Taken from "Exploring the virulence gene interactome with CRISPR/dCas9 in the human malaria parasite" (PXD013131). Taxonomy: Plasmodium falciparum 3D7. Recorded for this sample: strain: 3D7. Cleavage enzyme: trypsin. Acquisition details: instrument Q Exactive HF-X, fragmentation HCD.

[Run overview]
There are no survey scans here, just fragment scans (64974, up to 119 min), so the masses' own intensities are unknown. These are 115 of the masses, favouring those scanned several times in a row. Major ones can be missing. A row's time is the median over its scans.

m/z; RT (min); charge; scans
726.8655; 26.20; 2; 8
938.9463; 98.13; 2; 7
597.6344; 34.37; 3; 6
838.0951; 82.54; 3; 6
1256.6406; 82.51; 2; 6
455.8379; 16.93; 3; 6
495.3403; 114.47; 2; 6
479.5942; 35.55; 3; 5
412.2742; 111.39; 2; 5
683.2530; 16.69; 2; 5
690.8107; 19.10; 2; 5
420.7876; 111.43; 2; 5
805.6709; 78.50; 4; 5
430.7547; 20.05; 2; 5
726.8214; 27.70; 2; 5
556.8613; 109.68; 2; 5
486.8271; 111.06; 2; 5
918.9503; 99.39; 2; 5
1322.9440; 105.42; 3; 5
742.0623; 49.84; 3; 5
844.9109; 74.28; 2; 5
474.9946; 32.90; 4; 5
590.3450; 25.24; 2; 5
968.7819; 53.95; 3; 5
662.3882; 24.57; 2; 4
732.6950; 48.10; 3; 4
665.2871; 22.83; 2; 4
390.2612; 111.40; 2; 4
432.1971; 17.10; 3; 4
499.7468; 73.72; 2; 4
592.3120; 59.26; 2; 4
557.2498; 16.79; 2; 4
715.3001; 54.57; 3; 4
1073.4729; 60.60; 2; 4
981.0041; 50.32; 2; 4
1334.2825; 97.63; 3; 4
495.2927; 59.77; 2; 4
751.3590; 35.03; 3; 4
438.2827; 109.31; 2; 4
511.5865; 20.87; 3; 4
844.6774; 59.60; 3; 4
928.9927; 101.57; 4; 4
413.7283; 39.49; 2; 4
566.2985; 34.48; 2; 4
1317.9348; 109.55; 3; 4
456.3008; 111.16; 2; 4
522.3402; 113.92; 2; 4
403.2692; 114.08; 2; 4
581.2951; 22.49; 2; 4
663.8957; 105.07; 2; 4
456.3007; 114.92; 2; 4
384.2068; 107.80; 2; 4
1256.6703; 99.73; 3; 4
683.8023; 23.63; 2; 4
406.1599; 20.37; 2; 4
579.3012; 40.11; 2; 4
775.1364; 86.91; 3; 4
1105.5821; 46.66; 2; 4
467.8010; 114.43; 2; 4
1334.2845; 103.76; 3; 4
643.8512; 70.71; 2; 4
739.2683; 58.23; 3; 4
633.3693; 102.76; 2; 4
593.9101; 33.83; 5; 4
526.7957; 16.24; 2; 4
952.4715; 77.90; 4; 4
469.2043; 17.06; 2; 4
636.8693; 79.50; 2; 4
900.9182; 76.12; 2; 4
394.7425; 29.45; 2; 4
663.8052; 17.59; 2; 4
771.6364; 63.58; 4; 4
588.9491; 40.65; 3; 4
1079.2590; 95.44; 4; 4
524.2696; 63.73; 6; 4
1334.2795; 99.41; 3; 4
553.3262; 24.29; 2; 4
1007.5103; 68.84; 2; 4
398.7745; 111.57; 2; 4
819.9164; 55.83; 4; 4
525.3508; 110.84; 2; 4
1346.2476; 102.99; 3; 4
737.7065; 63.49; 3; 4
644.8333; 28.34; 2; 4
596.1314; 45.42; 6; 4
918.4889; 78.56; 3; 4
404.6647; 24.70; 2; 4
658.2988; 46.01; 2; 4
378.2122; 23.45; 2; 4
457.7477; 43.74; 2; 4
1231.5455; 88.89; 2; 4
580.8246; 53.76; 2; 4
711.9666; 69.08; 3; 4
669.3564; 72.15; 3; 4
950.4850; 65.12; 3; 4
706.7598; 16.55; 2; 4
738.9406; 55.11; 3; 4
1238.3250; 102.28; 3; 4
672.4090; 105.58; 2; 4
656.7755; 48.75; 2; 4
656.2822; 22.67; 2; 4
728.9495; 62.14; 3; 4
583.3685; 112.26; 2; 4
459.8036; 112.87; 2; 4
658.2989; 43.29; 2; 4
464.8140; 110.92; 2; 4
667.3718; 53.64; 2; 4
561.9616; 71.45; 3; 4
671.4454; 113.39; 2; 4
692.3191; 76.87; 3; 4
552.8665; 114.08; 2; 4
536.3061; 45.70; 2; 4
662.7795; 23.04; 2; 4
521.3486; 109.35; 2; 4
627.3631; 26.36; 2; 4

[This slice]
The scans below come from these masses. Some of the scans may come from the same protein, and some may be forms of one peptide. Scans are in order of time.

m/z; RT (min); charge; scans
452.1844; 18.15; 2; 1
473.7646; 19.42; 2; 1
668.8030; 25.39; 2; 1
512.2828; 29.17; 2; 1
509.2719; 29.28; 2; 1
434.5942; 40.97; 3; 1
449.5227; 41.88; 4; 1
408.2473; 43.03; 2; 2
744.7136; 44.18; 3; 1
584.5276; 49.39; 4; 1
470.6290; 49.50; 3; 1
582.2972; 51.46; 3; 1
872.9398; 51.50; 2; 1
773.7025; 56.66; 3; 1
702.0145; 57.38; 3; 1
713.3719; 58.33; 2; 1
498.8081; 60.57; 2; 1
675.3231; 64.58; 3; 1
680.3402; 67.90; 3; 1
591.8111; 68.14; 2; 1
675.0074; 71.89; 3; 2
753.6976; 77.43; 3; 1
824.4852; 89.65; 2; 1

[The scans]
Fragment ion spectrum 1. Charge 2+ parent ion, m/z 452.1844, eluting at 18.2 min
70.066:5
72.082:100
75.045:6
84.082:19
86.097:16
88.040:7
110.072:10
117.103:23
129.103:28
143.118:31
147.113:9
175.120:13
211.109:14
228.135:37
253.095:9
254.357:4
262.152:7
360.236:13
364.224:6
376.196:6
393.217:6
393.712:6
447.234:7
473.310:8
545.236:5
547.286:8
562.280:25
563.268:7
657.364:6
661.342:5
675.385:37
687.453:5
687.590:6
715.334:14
Candidates: unidentified

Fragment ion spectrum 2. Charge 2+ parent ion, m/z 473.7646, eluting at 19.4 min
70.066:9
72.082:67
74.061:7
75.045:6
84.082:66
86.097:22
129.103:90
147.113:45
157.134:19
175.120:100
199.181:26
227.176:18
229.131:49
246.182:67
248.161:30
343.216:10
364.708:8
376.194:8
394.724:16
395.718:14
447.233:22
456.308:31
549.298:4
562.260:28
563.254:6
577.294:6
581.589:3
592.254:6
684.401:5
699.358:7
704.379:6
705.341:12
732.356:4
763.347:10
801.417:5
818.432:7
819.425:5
Candidates:
- KLINDDTK, very strong
Protein: Merozoite surface protein 1 (MSP1, Q8I0U8)
Peaks accounted for: 129.103 y1-H2O; 84.082 Imm-K-NH3; 147.113 y1; 248.161 y2; 86.097 Imm-L/I; 705.341 y6; 699.358 b6; 818.432 y7; 74.061 Imm-T; 592.254 y5

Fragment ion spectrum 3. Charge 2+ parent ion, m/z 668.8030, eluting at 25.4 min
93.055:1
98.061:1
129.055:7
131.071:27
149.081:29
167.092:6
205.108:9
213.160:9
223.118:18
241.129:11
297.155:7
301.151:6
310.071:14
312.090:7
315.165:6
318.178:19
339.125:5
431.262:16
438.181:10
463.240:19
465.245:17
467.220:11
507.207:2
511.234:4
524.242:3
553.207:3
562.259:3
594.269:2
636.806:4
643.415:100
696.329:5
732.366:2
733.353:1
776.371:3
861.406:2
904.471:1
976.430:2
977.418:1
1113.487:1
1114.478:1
Candidates:
- (+42.01)-M(+15.99)ENKEQNVMR, weak
Protein: 60S ribosomal protein L11a, putative (PF3D7_0719600, Q8IBQ6), if the peptide is right
Peaks accounted for: 636.806 prec-CH4SO^2+; 776.371 y6; 904.471 y7

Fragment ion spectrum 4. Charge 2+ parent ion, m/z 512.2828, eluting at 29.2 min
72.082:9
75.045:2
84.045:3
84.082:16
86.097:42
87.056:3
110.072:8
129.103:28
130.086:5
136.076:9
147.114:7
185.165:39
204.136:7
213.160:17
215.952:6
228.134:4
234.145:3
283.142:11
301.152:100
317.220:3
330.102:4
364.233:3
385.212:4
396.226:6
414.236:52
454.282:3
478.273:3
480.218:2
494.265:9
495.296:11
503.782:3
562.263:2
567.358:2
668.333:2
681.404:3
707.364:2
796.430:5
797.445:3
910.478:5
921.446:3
Candidates:
- LNDNLHLGK, very strong
Protein: Merozoite surface protein 1 (MSP1, Q8I0U8)
Peaks accounted for: 86.097 Imm-L/I; 129.103 y1-H2O; 84.082 Imm-K-NH3; 110.072 Imm-H; 204.136 y2; 147.114 y1; 130.086 y1-NH3; 910.478 y8; 796.430 y7; 228.134 b2; 454.282 y4; 87.056 Imm-N; 364.233 int. LHL; 317.220 y3; 681.404 y6; 567.358 y5; 480.218 int. DNLH

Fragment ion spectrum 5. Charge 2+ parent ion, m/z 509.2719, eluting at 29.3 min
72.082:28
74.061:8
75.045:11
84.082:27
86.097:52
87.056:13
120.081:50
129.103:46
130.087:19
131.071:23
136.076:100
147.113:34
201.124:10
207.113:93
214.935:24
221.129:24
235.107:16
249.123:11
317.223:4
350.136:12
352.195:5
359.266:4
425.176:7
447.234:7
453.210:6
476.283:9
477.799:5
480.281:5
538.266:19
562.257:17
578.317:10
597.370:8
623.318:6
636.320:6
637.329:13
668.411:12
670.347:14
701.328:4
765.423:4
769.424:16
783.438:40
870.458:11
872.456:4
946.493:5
Candidates:
- FTVDTHVAK, very strong
Protein: Ribonucleoside-diphosphate reductase (PF3D7_1437200, Q8IL94)
Peaks accounted for: 120.081 Imm-F; 129.103 y1-H2O; 147.113 y1; 72.082 Imm-V; 84.082 Imm-K-NH3; 221.129 a2; 130.087 y1-NH3; 769.424 y7; 670.347 y6; 249.123 b2; 870.458 y8; 201.124 y2-NH3; 74.061 Imm-T; 453.210 int. VDTH; 701.328 b6; 317.223 y3

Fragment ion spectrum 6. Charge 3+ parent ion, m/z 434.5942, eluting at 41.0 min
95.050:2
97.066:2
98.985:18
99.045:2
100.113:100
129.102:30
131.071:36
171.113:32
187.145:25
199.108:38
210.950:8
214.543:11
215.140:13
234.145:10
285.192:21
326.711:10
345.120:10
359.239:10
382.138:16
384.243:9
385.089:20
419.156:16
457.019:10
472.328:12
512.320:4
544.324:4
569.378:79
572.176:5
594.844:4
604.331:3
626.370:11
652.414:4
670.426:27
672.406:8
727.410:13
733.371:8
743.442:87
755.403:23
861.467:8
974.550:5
Candidates:
- LTLLKEQLESK, strong
Protein: Merozoite surface protein 1 (MSP1, Q8I0U8)
Peaks accounted for: 129.102 y1-H2O; 187.145 a2; 215.140 b2; 234.145 y2; 861.467 y7; 733.371 y6; 974.550 y8; 544.324 y9^2+; 594.844 y10^2+; 604.331 y5

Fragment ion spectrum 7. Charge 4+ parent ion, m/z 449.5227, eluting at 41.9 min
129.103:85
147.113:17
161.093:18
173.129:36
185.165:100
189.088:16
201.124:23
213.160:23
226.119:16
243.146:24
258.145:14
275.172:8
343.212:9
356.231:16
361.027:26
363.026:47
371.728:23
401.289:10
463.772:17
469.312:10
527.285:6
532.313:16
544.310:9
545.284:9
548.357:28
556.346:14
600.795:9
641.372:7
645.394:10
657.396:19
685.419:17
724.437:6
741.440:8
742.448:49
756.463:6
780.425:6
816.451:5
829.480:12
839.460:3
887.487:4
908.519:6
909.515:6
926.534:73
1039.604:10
Candidates:
- IVTSLNKIPSPLKEQK, very strong
Protein: Uncharacterized protein (PF3D7_0210900, O96191)
Peaks accounted for: 185.165 a2; 129.103 y1-H2O; 926.534 y8; 742.448 y6; 173.129 int. VT-CO; 243.146 int. NK; 213.160 b2; 201.124 int. VT; 371.728 y6^2+; 161.093 int. TS-CO; 147.113 y1; 463.772 y8^2+; 532.313 y4; 189.088 int. TS; 356.231 int. LNK; 258.145 y2-NH3; 829.480 y7; 469.312 int. LNKI; 645.394 y5; 275.172 y2; 741.440 y13^2+; 756.463 b7; 909.515 y8-NH3; 724.437 y6-H2O; 908.519 y8-H2O

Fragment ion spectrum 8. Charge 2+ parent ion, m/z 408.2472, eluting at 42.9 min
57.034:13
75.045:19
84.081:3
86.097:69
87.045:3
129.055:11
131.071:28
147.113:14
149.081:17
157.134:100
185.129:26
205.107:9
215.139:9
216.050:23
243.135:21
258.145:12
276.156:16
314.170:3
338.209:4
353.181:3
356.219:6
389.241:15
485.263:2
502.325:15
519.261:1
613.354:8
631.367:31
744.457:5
Candidates:
- ALELIEK, weak
- ALEILEK, weak
- AIEILEK, very weak
I/L variants: identical fragment masses.
Protein: 60S ribosomal protein L11a, putative (PF3D7_0719600, Q8IBQ6)
Peaks accounted for (top candidate): 157.134 a2; 86.097 Imm-L/I; 631.367 y5; 185.129 b2; 243.135 int. LE; 276.156 y2; 502.325 y4; 389.241 y3; 147.113 y1; 258.145 y2-H2O; 215.139 int. LE-CO; 613.354 y5-H2O; 356.219 int. LEL; 744.457 y6; 338.209 int. LEL-H2O; 84.081 Imm-K-NH3; 314.170 b3; 485.263 int. ELIE

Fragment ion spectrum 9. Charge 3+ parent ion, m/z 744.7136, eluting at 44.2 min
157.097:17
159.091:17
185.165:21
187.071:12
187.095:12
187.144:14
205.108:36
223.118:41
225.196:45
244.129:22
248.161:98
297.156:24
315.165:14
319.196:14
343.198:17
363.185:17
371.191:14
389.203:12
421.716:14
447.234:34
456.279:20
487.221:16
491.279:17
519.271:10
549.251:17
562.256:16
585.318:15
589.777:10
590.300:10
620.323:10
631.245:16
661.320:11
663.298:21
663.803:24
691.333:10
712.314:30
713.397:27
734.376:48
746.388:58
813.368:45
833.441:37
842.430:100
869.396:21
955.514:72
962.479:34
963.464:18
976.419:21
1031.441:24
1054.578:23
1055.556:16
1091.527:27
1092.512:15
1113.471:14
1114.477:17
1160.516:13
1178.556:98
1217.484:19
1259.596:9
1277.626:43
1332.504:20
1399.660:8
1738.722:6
Candidates:
- KDVIEQEIVSEEVNEKDTK, very strong
Protein: Mature parasite-infected erythrocyte surface antigen (PF3D7_0500800, Q8I492)
Peaks accounted for: 842.430 b7; 248.161 y2; 1178.556 y10; 955.514 b8; 734.376 y6; 1277.626 y11; 833.441 y7; 962.479 y8; 713.397 b6; 1091.527 y9; 1054.578 b9; 244.129 b2; 456.279 b4; 343.198 b3; 491.279 y4; 363.185 y3; 585.318 b5; 371.191 int. IEQ; 421.716 b7^2+; 589.777 y10^2+; 691.333 b12-H2O^2+; 620.323 y5; 519.271 b9-NH3^2+; 1259.596 y11-H2O

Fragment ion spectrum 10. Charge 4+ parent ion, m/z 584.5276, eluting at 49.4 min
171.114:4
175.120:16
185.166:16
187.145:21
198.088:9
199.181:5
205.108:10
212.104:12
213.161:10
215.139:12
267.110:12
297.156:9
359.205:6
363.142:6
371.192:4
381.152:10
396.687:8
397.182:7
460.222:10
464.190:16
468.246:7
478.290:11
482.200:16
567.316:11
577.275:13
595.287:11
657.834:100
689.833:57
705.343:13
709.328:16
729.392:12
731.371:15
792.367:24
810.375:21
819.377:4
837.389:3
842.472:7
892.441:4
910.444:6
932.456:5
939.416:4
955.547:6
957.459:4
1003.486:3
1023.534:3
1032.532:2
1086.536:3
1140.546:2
Candidates:
- EHNTLNTFPNM(+15.99)ALNEDFRR, very strong
Protein: Mature parasite-infected erythrocyte surface antigen (PF3D7_0500800, Q8I492)
Peaks accounted for: 657.834 y11-CH4SO^2+; 689.833 y11^2+; 792.367 b7-H2O; 810.375 b7; 187.145 int. TL-CO; 709.328 b6; 482.200 b4; 175.120 y1; 464.190 b4-H2O; 577.275 b5-H2O; 215.139 int. TL; 267.110 b2; 212.104 int. PN; 595.287 b5; 478.290 y3; 381.152 b3; 460.222 y11^3+; 396.687 b7-H2O^2+; 397.182 b7-NH3^2+; 363.142 b3-H2O; 932.456 y7-NH3; 819.377 y6-NH3

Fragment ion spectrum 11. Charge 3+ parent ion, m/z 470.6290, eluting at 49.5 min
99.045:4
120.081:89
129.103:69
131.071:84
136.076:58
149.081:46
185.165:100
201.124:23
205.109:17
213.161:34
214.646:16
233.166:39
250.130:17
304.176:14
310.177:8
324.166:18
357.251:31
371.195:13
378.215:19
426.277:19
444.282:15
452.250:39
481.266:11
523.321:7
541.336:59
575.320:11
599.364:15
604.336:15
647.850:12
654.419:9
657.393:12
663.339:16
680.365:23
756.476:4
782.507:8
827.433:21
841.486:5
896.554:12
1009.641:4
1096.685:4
Compared with scan 7, this peptide measures about 385.20 Da lighter. Shared peaks include that scan's b2. Shifted by that mass: scan 7's y6 to 357.251 (y3 here), y7 to 444.282 (y4 here), y8 to 541.336 (y5 here).
Candidates:
- IVTSLNKIPSPLK, very strong
Protein: Uncharacterized protein (PF3D7_0210900, O96191)
Peaks accounted for: 185.165 a2; 129.103 y1-H2O; 541.336 y5; 213.161 b2; 357.251 y3; 426.277 y4-H2O; 599.364 y11^2+; 444.282 y4; 896.554 y8; 654.419 y6; 782.507 y7; 523.321 y5-H2O; 1009.641 y9; 1096.685 y10

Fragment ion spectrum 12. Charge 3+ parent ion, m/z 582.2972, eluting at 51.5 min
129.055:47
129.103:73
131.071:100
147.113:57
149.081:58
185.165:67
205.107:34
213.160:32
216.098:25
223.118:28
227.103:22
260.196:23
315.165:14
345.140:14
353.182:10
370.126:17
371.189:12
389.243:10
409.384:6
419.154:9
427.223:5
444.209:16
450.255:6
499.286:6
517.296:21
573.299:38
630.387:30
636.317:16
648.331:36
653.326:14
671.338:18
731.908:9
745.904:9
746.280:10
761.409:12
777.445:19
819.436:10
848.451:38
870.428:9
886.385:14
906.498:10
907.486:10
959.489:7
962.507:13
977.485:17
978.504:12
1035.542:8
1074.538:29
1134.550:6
Candidates:
- NTEVNLPESLNNATTK, very strong
Protein: Uncharacterized protein (PF3D7_0210900, O96191)
Peaks accounted for: 129.103 y1-H2O; 147.113 y1; 848.451 y8; 648.331 y6; 1074.538 y10; 216.098 b2; 671.338 b6; 977.485 y9; 444.209 b4; 653.326 b6-H2O; 345.140 b3; 315.165 int. SLN; 761.409 y7; 959.489 y9-H2O

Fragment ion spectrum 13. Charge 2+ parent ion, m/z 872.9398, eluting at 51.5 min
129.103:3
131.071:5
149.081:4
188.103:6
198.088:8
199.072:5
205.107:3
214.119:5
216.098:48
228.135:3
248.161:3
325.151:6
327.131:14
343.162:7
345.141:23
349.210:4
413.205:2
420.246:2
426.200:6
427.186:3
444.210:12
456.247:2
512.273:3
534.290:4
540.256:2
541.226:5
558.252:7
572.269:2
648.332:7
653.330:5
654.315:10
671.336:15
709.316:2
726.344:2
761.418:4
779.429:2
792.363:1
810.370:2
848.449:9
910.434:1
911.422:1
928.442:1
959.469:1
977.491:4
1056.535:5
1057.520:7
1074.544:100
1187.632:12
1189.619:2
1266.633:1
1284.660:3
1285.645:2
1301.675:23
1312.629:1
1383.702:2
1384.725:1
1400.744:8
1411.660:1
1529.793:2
The same neutral mass as scan 12, at another charge and at about the same time. Recurring here: scan 12's b3, b4, b6, y6, y7, y8, y9 and y10.
Candidates:
- NTEVNLPESLNNATTK, very strong
Protein: Uncharacterized protein (PF3D7_0210900, O96191)
Peaks accounted for: 1074.544 y10; 216.098 b2; 345.141 b3; 1301.675 y12; 671.336 b6; 327.131 b3-H2O; 444.210 b4; 1187.632 y11; 654.315 b6-NH3; 848.449 y8; 198.088 b2-H2O; 1400.744 y13; 343.162 int. EVN; 648.332 y6; 558.252 b5; 1057.520 y10-NH3; 188.103 a2; 426.200 b4-H2O; 325.151 int. EVN-H2O; 199.072 b2-NH3; 541.226 b5-NH3; 653.330 b6-H2O; 1056.535 y10-H2O; 214.119 int. VN; 534.290 y5; 349.210 y3; 977.491 y9; 761.418 y7; 228.135 int. NL; 248.161 y2; 129.103 y1-H2O; 427.186 b4-NH3; 456.247 int. EVNL; 420.246 y4; 1529.793 y14; 1383.702 y13-NH3

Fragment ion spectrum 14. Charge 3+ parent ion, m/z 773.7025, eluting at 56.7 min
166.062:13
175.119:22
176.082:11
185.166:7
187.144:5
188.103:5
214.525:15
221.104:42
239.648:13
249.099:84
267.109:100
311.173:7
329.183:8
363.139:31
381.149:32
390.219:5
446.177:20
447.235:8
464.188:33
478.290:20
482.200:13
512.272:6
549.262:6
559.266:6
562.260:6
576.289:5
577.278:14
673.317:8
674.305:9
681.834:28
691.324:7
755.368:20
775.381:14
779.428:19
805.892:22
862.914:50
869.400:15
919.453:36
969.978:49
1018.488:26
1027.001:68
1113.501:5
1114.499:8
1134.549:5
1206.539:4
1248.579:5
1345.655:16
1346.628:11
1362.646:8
Compared with scan 10, the neutral mass is about 16.00 Da lighter. The peaks in common include that scan's b2, b3, b4, y1 and y3. Moved by the same mass, divided by the ion's charge: scan 10's y11^2+ to 681.834.
Candidates:
- EHNTLNTFPNMALNEDFRR, very strong
Protein: Mature parasite-infected erythrocyte surface antigen (PF3D7_0500800, Q8I492)
Peaks accounted for: 267.109 b2; 249.099 b2-H2O; 1027.001 y17^2+; 862.914 y14^2+; 969.978 y16^2+; 919.453 y15^2+; 464.188 b4-H2O; 381.149 b3; 363.139 b3-H2O; 681.834 y11^2+; 1018.488 y17-NH3^2+; 175.119 y1; 805.892 y13^2+; 755.368 y12^2+; 478.290 y3; 577.278 b5-H2O; 239.648 y3^2+; 482.200 b4; 673.317 y11-NH3^2+; 329.183 int. NTL; 311.173 int. NTL-H2O; 1248.579 y10-NH3; 576.289 y9^2+

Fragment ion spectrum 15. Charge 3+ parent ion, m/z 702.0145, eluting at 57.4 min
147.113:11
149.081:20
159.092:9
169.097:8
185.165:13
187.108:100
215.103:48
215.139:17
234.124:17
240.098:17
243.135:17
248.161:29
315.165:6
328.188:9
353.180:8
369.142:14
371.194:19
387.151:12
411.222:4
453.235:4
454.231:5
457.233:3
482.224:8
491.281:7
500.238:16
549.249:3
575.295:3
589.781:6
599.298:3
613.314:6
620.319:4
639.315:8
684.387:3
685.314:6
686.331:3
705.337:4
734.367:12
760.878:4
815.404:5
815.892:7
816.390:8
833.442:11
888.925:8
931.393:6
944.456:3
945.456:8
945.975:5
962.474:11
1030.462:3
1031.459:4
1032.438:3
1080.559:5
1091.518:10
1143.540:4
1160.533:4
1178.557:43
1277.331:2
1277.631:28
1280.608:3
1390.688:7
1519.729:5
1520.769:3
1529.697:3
Against scan 9, this peptide measures about 128.10 Da lighter. Recurring here: that scan's y5, y6, y7, y8, y9, y10, y10^2+ and y11. Shifted by that mass: that scan's b3 to 215.103 (b2 here), b4 to 328.188 (b3 here), b5 to 457.233 (b4 here).
Candidates:
- DVIEQEIVSEEVNEKDTK, very strong
Protein: Mature parasite-infected erythrocyte surface antigen (PF3D7_0500800, Q8I492)
Peaks accounted for: 187.108 a2; 215.103 b2; 1178.557 y10; 248.161 y2; 1277.631 y11; 371.194 int. IEQ; 243.135 int. IE; 215.139 int. IE-CO; 500.238 int. IEQE; 369.142 int. EQE-H2O; 387.151 int. EQE; 734.367 y6; 962.474 y8; 147.113 y1; 833.442 y7; 1091.518 y9; 328.188 b3; 639.315 y11^2+; 888.925 y15^2+; 353.180 int. IEQ-H2O; 816.390 y14-NH3^2+ iso1; 945.456 y16^2+; 1390.688 y12; 815.892 y14-NH3^2+; 491.281 y4; 589.781 y10^2+; 815.404 y14-H2O^2+; 1519.729 y13; 1160.533 y10-H2O; 620.319 y5; 457.233 b4; 944.456 y8-H2O

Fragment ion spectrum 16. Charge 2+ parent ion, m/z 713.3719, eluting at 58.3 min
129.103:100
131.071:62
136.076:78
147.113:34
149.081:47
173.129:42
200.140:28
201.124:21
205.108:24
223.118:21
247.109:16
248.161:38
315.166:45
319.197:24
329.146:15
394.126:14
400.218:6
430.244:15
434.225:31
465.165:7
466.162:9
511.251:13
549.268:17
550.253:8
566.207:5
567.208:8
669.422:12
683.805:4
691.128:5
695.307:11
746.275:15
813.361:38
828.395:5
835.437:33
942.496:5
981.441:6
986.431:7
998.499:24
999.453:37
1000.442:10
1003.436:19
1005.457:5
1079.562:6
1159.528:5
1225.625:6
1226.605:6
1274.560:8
Candidates:
- SINIYPNISYNK, very strong
Protein: Atypical protein kinase, ABC-1 family, putative (PF3D7_1414500, A0A144A1E4)
Peaks accounted for: 129.103 y1-H2O; 136.076 Imm-Y; 315.166 b3; 173.129 a2; 147.113 y1; 835.437 y7; 998.499 y8; 201.124 b2; 511.251 y4; 1225.625 y10

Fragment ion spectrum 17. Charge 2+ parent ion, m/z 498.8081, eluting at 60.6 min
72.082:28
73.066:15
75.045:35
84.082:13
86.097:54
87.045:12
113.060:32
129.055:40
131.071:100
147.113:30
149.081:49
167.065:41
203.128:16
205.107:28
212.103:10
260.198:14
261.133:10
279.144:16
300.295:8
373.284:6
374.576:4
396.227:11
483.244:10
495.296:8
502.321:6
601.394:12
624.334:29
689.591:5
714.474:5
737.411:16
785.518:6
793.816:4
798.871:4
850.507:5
Candidates:
- GPILNELIK, strong
Protein: Fe-S cluster assembly protein, putative (PF3D7_1128500, Q8II78)
Peaks accounted for: 86.097 Imm-L/I; 147.113 y1; 624.334 b6; 737.411 b7; 260.198 y2; 84.082 Imm-K-NH3; 495.296 b5; 502.321 y4; 373.284 y3; 850.507 b8

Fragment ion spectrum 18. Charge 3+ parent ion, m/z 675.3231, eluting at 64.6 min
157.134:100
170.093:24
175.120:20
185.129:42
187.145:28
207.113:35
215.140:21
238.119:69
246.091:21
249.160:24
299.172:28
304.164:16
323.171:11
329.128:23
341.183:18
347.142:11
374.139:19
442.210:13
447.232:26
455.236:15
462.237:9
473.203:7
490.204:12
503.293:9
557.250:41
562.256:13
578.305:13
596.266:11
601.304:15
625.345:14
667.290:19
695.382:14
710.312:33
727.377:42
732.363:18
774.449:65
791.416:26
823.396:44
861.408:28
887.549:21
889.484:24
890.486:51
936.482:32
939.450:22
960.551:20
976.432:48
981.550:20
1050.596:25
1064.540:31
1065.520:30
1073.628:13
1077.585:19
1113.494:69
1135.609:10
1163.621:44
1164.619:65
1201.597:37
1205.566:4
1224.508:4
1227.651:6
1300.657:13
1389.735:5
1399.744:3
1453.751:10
Candidates:
- FSEM(+15.99)NVVHQILNYEER, very strong
Protein: Mature parasite-infected erythrocyte surface antigen (PF3D7_0500800, Q8I492)
Peaks accounted for: 823.396 y6; 1201.597 y9; 207.113 a2; 710.312 y5; 936.482 y7; 1064.540 y8; 175.120 y1; 304.164 y2; 601.304 y9^2+; 1300.657 y10; 596.266 y4; 347.142 y5-NH3^2+; 1399.744 y11
Probably co-isolated: NMTIIPEM(+15.99)VGSIVAVHNGK [z=3] - 246.091 b2; 455.236 y4; 625.345 y6; 981.550 y10; 1227.651 y12; 1453.751 y14

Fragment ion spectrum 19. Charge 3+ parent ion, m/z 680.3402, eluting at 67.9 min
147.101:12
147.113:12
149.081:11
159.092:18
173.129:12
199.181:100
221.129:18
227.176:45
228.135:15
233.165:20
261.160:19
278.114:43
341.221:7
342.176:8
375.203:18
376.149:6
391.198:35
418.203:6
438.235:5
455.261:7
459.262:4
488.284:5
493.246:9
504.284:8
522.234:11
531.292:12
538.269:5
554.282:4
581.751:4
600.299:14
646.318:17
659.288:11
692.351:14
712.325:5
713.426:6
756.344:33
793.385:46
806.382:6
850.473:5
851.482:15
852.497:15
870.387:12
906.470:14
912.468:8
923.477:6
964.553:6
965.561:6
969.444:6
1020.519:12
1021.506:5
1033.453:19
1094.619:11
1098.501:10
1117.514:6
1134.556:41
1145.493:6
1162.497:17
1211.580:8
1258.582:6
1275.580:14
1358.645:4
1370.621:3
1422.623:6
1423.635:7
Candidates:
- ILYNLFLEYNPHM(+15.99)NNK, very strong
Protein: Mature parasite-infected erythrocyte surface antigen (PF3D7_0500800, Q8I492)
Peaks accounted for: 199.181 a2; 227.176 b2; 391.198 int. LYN; 756.344 y6; 261.160 y2; 1033.453 y8; 375.203 y3; 1162.497 y9; 692.351 y6-CH4SO; 1275.580 y10; 147.113 y1; 870.387 y7; 659.288 y5; 522.234 y4; 1098.501 y9-CH4SO; 1211.580 y10-CH4SO; 504.284 b4; 538.269 int. YNLF; 488.284 int. NLFL; 1358.645 y11-CH4SO; 581.751 y9^2+
Probably co-isolated: IINNLFDINER [z=2] - 341.221 b3; 418.203 y3; 455.261 b4; 531.292 y4; 646.318 y5; 793.385 y6; 906.470 y7; 1020.519 y8; 1134.556 y9

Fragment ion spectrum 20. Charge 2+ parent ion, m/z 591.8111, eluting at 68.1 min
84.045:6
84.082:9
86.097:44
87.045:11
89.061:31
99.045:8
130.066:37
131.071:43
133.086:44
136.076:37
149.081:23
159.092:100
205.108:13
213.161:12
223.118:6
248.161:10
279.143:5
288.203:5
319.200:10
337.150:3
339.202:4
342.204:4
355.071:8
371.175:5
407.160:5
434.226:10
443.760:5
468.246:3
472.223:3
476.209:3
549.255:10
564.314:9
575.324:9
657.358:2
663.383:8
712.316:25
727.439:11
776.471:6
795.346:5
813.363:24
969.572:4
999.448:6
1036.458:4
Candidates:
- YDQLVFELR, very strong
Protein: Uncharacterized protein (PF3D7_1320700, Q8IEA7)
Peaks accounted for: 86.097 Imm-L/I; 136.076 Imm-Y; 564.314 y4; 663.383 y5; 84.045 Imm-E-H2O; 776.471 y6; 443.760 y7-H2O^2+; 407.160 b3; 288.203 y2

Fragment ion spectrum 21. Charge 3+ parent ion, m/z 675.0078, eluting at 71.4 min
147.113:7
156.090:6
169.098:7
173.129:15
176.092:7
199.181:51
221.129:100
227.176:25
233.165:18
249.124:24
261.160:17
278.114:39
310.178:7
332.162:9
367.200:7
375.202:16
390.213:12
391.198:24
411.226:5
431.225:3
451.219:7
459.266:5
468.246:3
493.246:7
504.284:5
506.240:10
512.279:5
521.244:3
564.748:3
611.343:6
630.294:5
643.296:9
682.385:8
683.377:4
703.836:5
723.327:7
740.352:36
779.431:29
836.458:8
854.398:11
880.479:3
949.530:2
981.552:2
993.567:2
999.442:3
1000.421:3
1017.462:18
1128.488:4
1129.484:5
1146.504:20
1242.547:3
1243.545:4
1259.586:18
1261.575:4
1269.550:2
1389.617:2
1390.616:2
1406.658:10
Against scan 19, the neutral mass is about 16.00 Da lighter. The peaks in common include that scan's b2, b4, y1, y2 and y3. Shifted by that mass: that scan's y4 to 506.240, y5 to 643.296, y6 to 740.352, y7 to 854.398, y8 to 1017.462.
Candidates:
- ILYNLFLEYNPHMNNK, very strong
Protein: Mature parasite-infected erythrocyte surface antigen (PF3D7_0500800, Q8I492)
Peaks accounted for: 199.181 a2; 278.114 int. YN; 740.352 y6; 227.176 b2; 391.198 int. LYN; 1146.504 y9; 1017.462 y8; 1259.586 y10; 261.160 y2; 375.202 y3; 854.398 y7; 506.240 y4; 1406.658 y11; 643.296 y5; 147.113 y1; 723.327 y6-NH3; 703.836 y11^2+; 1129.484 y9-NH3; 630.294 y10^2+; 504.284 b4; 1128.488 y9-H2O; 564.748 y9-H2O^2+; 1242.547 y10-NH3; 1390.616 y11-NH3 iso1; 1389.617 y11-NH3

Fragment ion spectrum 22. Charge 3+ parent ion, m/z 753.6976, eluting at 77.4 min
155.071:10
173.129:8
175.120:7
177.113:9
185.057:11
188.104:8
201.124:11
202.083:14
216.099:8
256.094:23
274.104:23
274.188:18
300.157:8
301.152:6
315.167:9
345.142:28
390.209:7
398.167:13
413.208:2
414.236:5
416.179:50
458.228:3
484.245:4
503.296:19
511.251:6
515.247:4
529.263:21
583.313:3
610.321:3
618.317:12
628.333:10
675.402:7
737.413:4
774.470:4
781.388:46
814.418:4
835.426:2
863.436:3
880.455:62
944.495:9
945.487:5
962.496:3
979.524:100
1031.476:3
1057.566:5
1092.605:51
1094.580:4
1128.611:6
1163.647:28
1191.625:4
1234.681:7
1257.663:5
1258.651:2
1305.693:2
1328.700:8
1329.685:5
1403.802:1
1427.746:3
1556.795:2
Candidates:
- NTSDDVAEVAEALYTYKDVR, strong
Protein: Ribonucleoside-diphosphate reductase (PF3D7_1437200, Q8IL94)
Peaks accounted for: 274.188 y2; 944.495 y7; 188.104 a2; 1328.700 y11; 216.099 b2; 175.120 y1; 1128.611 y9; 1257.663 y10; 1057.566 y8; 814.418 y14^2+; 1427.746 y12; 1556.795 y13
Probably co-isolated: DSAAAIVVYDITNR [z=2] - 274.104 b3; 345.142 b4; 390.209 y3; 416.179 b5; 503.296 y4; 529.263 b6; 628.333 b7; 781.388 y6; 880.455 y7; 979.524 y8; 1092.605 y9; 1163.647 y10; 1234.681 y11

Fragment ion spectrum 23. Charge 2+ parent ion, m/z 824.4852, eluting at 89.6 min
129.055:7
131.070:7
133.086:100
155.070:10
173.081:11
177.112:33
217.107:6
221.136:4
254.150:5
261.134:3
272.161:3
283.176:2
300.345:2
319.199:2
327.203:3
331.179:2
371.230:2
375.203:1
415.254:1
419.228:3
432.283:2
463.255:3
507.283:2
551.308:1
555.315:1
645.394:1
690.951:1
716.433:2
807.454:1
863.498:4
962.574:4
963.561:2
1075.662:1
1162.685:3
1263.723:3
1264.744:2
Candidates:
- LSAITSLVFANVIATK, strong
Protein: H(+)-exporting diphosphatase (PF3D7_1456800, Q8IKR1)
Peaks accounted for: 254.150 b3-H2O; 863.498 y8; 962.574 y9; 1263.723 y12; 1162.685 y11; 272.161 b3; 716.433 y7; 319.199 y3; 432.283 y4; 415.254 y4-NH3; 555.315 b6-H2O; 645.394 y6; 1075.662 y10

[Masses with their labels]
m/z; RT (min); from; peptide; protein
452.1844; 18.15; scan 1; unknown; -
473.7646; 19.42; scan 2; KLINDDTK; MSP1
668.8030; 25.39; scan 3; (+42.01)-M(+15.99)ENKEQNVMR (uncertain); 60S ribosomal protein L11a, putative (Q8IBQ6), if the peptide is right
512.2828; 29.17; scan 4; LNDNLHLGK; MSP1
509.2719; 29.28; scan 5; FTVDTHVAK; Ribonucleoside-diphosphate reductase (Q8IL94)
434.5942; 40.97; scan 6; LTLLKEQLESK; MSP1
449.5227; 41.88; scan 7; IVTSLNKIPSPLKEQK; Uncharacterized protein (O96191)
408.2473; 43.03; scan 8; ALELIEK (I or L uncertain); 60S ribosomal protein L11a, putative (Q8IBQ6)
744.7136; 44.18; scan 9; KDVIEQEIVSEEVNEKDTK; Mature parasite-infected erythrocyte surface antigen (Q8I492)
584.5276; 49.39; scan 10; EHNTLNTFPNM(+15.99)ALNEDFRR; Mature parasite-infected erythrocyte surface antigen (Q8I492)
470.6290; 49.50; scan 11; IVTSLNKIPSPLK; Uncharacterized protein (O96191)
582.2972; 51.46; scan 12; NTEVNLPESLNNATTK; Uncharacterized protein (O96191)
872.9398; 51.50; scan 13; NTEVNLPESLNNATTK; Uncharacterized protein (O96191)
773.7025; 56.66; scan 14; EHNTLNTFPNMALNEDFRR; Mature parasite-infected erythrocyte surface antigen (Q8I492)
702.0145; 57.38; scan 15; DVIEQEIVSEEVNEKDTK; Mature parasite-infected erythrocyte surface antigen (Q8I492)
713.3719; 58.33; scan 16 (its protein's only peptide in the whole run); SINIYPNISYNK; Atypical protein kinase, ABC-1 family, putative (A0A144A1E4) (rests on one peptide)
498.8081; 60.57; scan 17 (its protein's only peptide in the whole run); GPILNELIK; Fe-S cluster assembly protein, putative (Q8II78) (rests on one peptide)
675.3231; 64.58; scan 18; FSEM(+15.99)NVVHQILNYEER; Mature parasite-infected erythrocyte surface antigen (Q8I492)
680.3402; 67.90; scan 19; ILYNLFLEYNPHM(+15.99)NNK; Mature parasite-infected erythrocyte surface antigen (Q8I492)
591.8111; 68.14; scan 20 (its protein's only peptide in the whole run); YDQLVFELR; Uncharacterized protein (Q8IEA7) (rests on one peptide)
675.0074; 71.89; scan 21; ILYNLFLEYNPHMNNK; Mature parasite-infected erythrocyte surface antigen (Q8I492)
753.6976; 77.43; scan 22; NTSDDVAEVAEALYTYKDVR; Ribonucleoside-diphosphate reductase (Q8IL94)
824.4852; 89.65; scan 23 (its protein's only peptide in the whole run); LSAITSLVFANVIATK; H(+)-exporting diphosphatase (Q8IKR1) (rests on one peptide)

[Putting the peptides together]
- Scans 2, 4 and 6: 3 peptides of Merozoite surface protein 1 (MSP1, Q8I0U8). These scans cover residues 1085-1095, 1182-1190 and 1566-1573 of its 1720 residues.
- Scans 5 and 22: 2 peptides of Ribonucleoside-diphosphate reductase (PF3D7_1437200, Q8IL94). These scans cover residues 129-148 and 791-799 of its 847 residues.
- Scans 7, 11, 12 and 13: 3 peptides of Uncharacterized protein (PF3D7_0210900, O96191). These scans cover residues 251-282 of its 284 residues.
- Scans 9, 10, 14, 15, 18, 19 and 21: 5 peptides of Mature parasite-infected erythrocyte surface antigen (PF3D7_0500800, Q8I492). These scans cover residues 1156-1174, 1318-1336, 1356-1371 and 1380-1395 of its 1434 residues.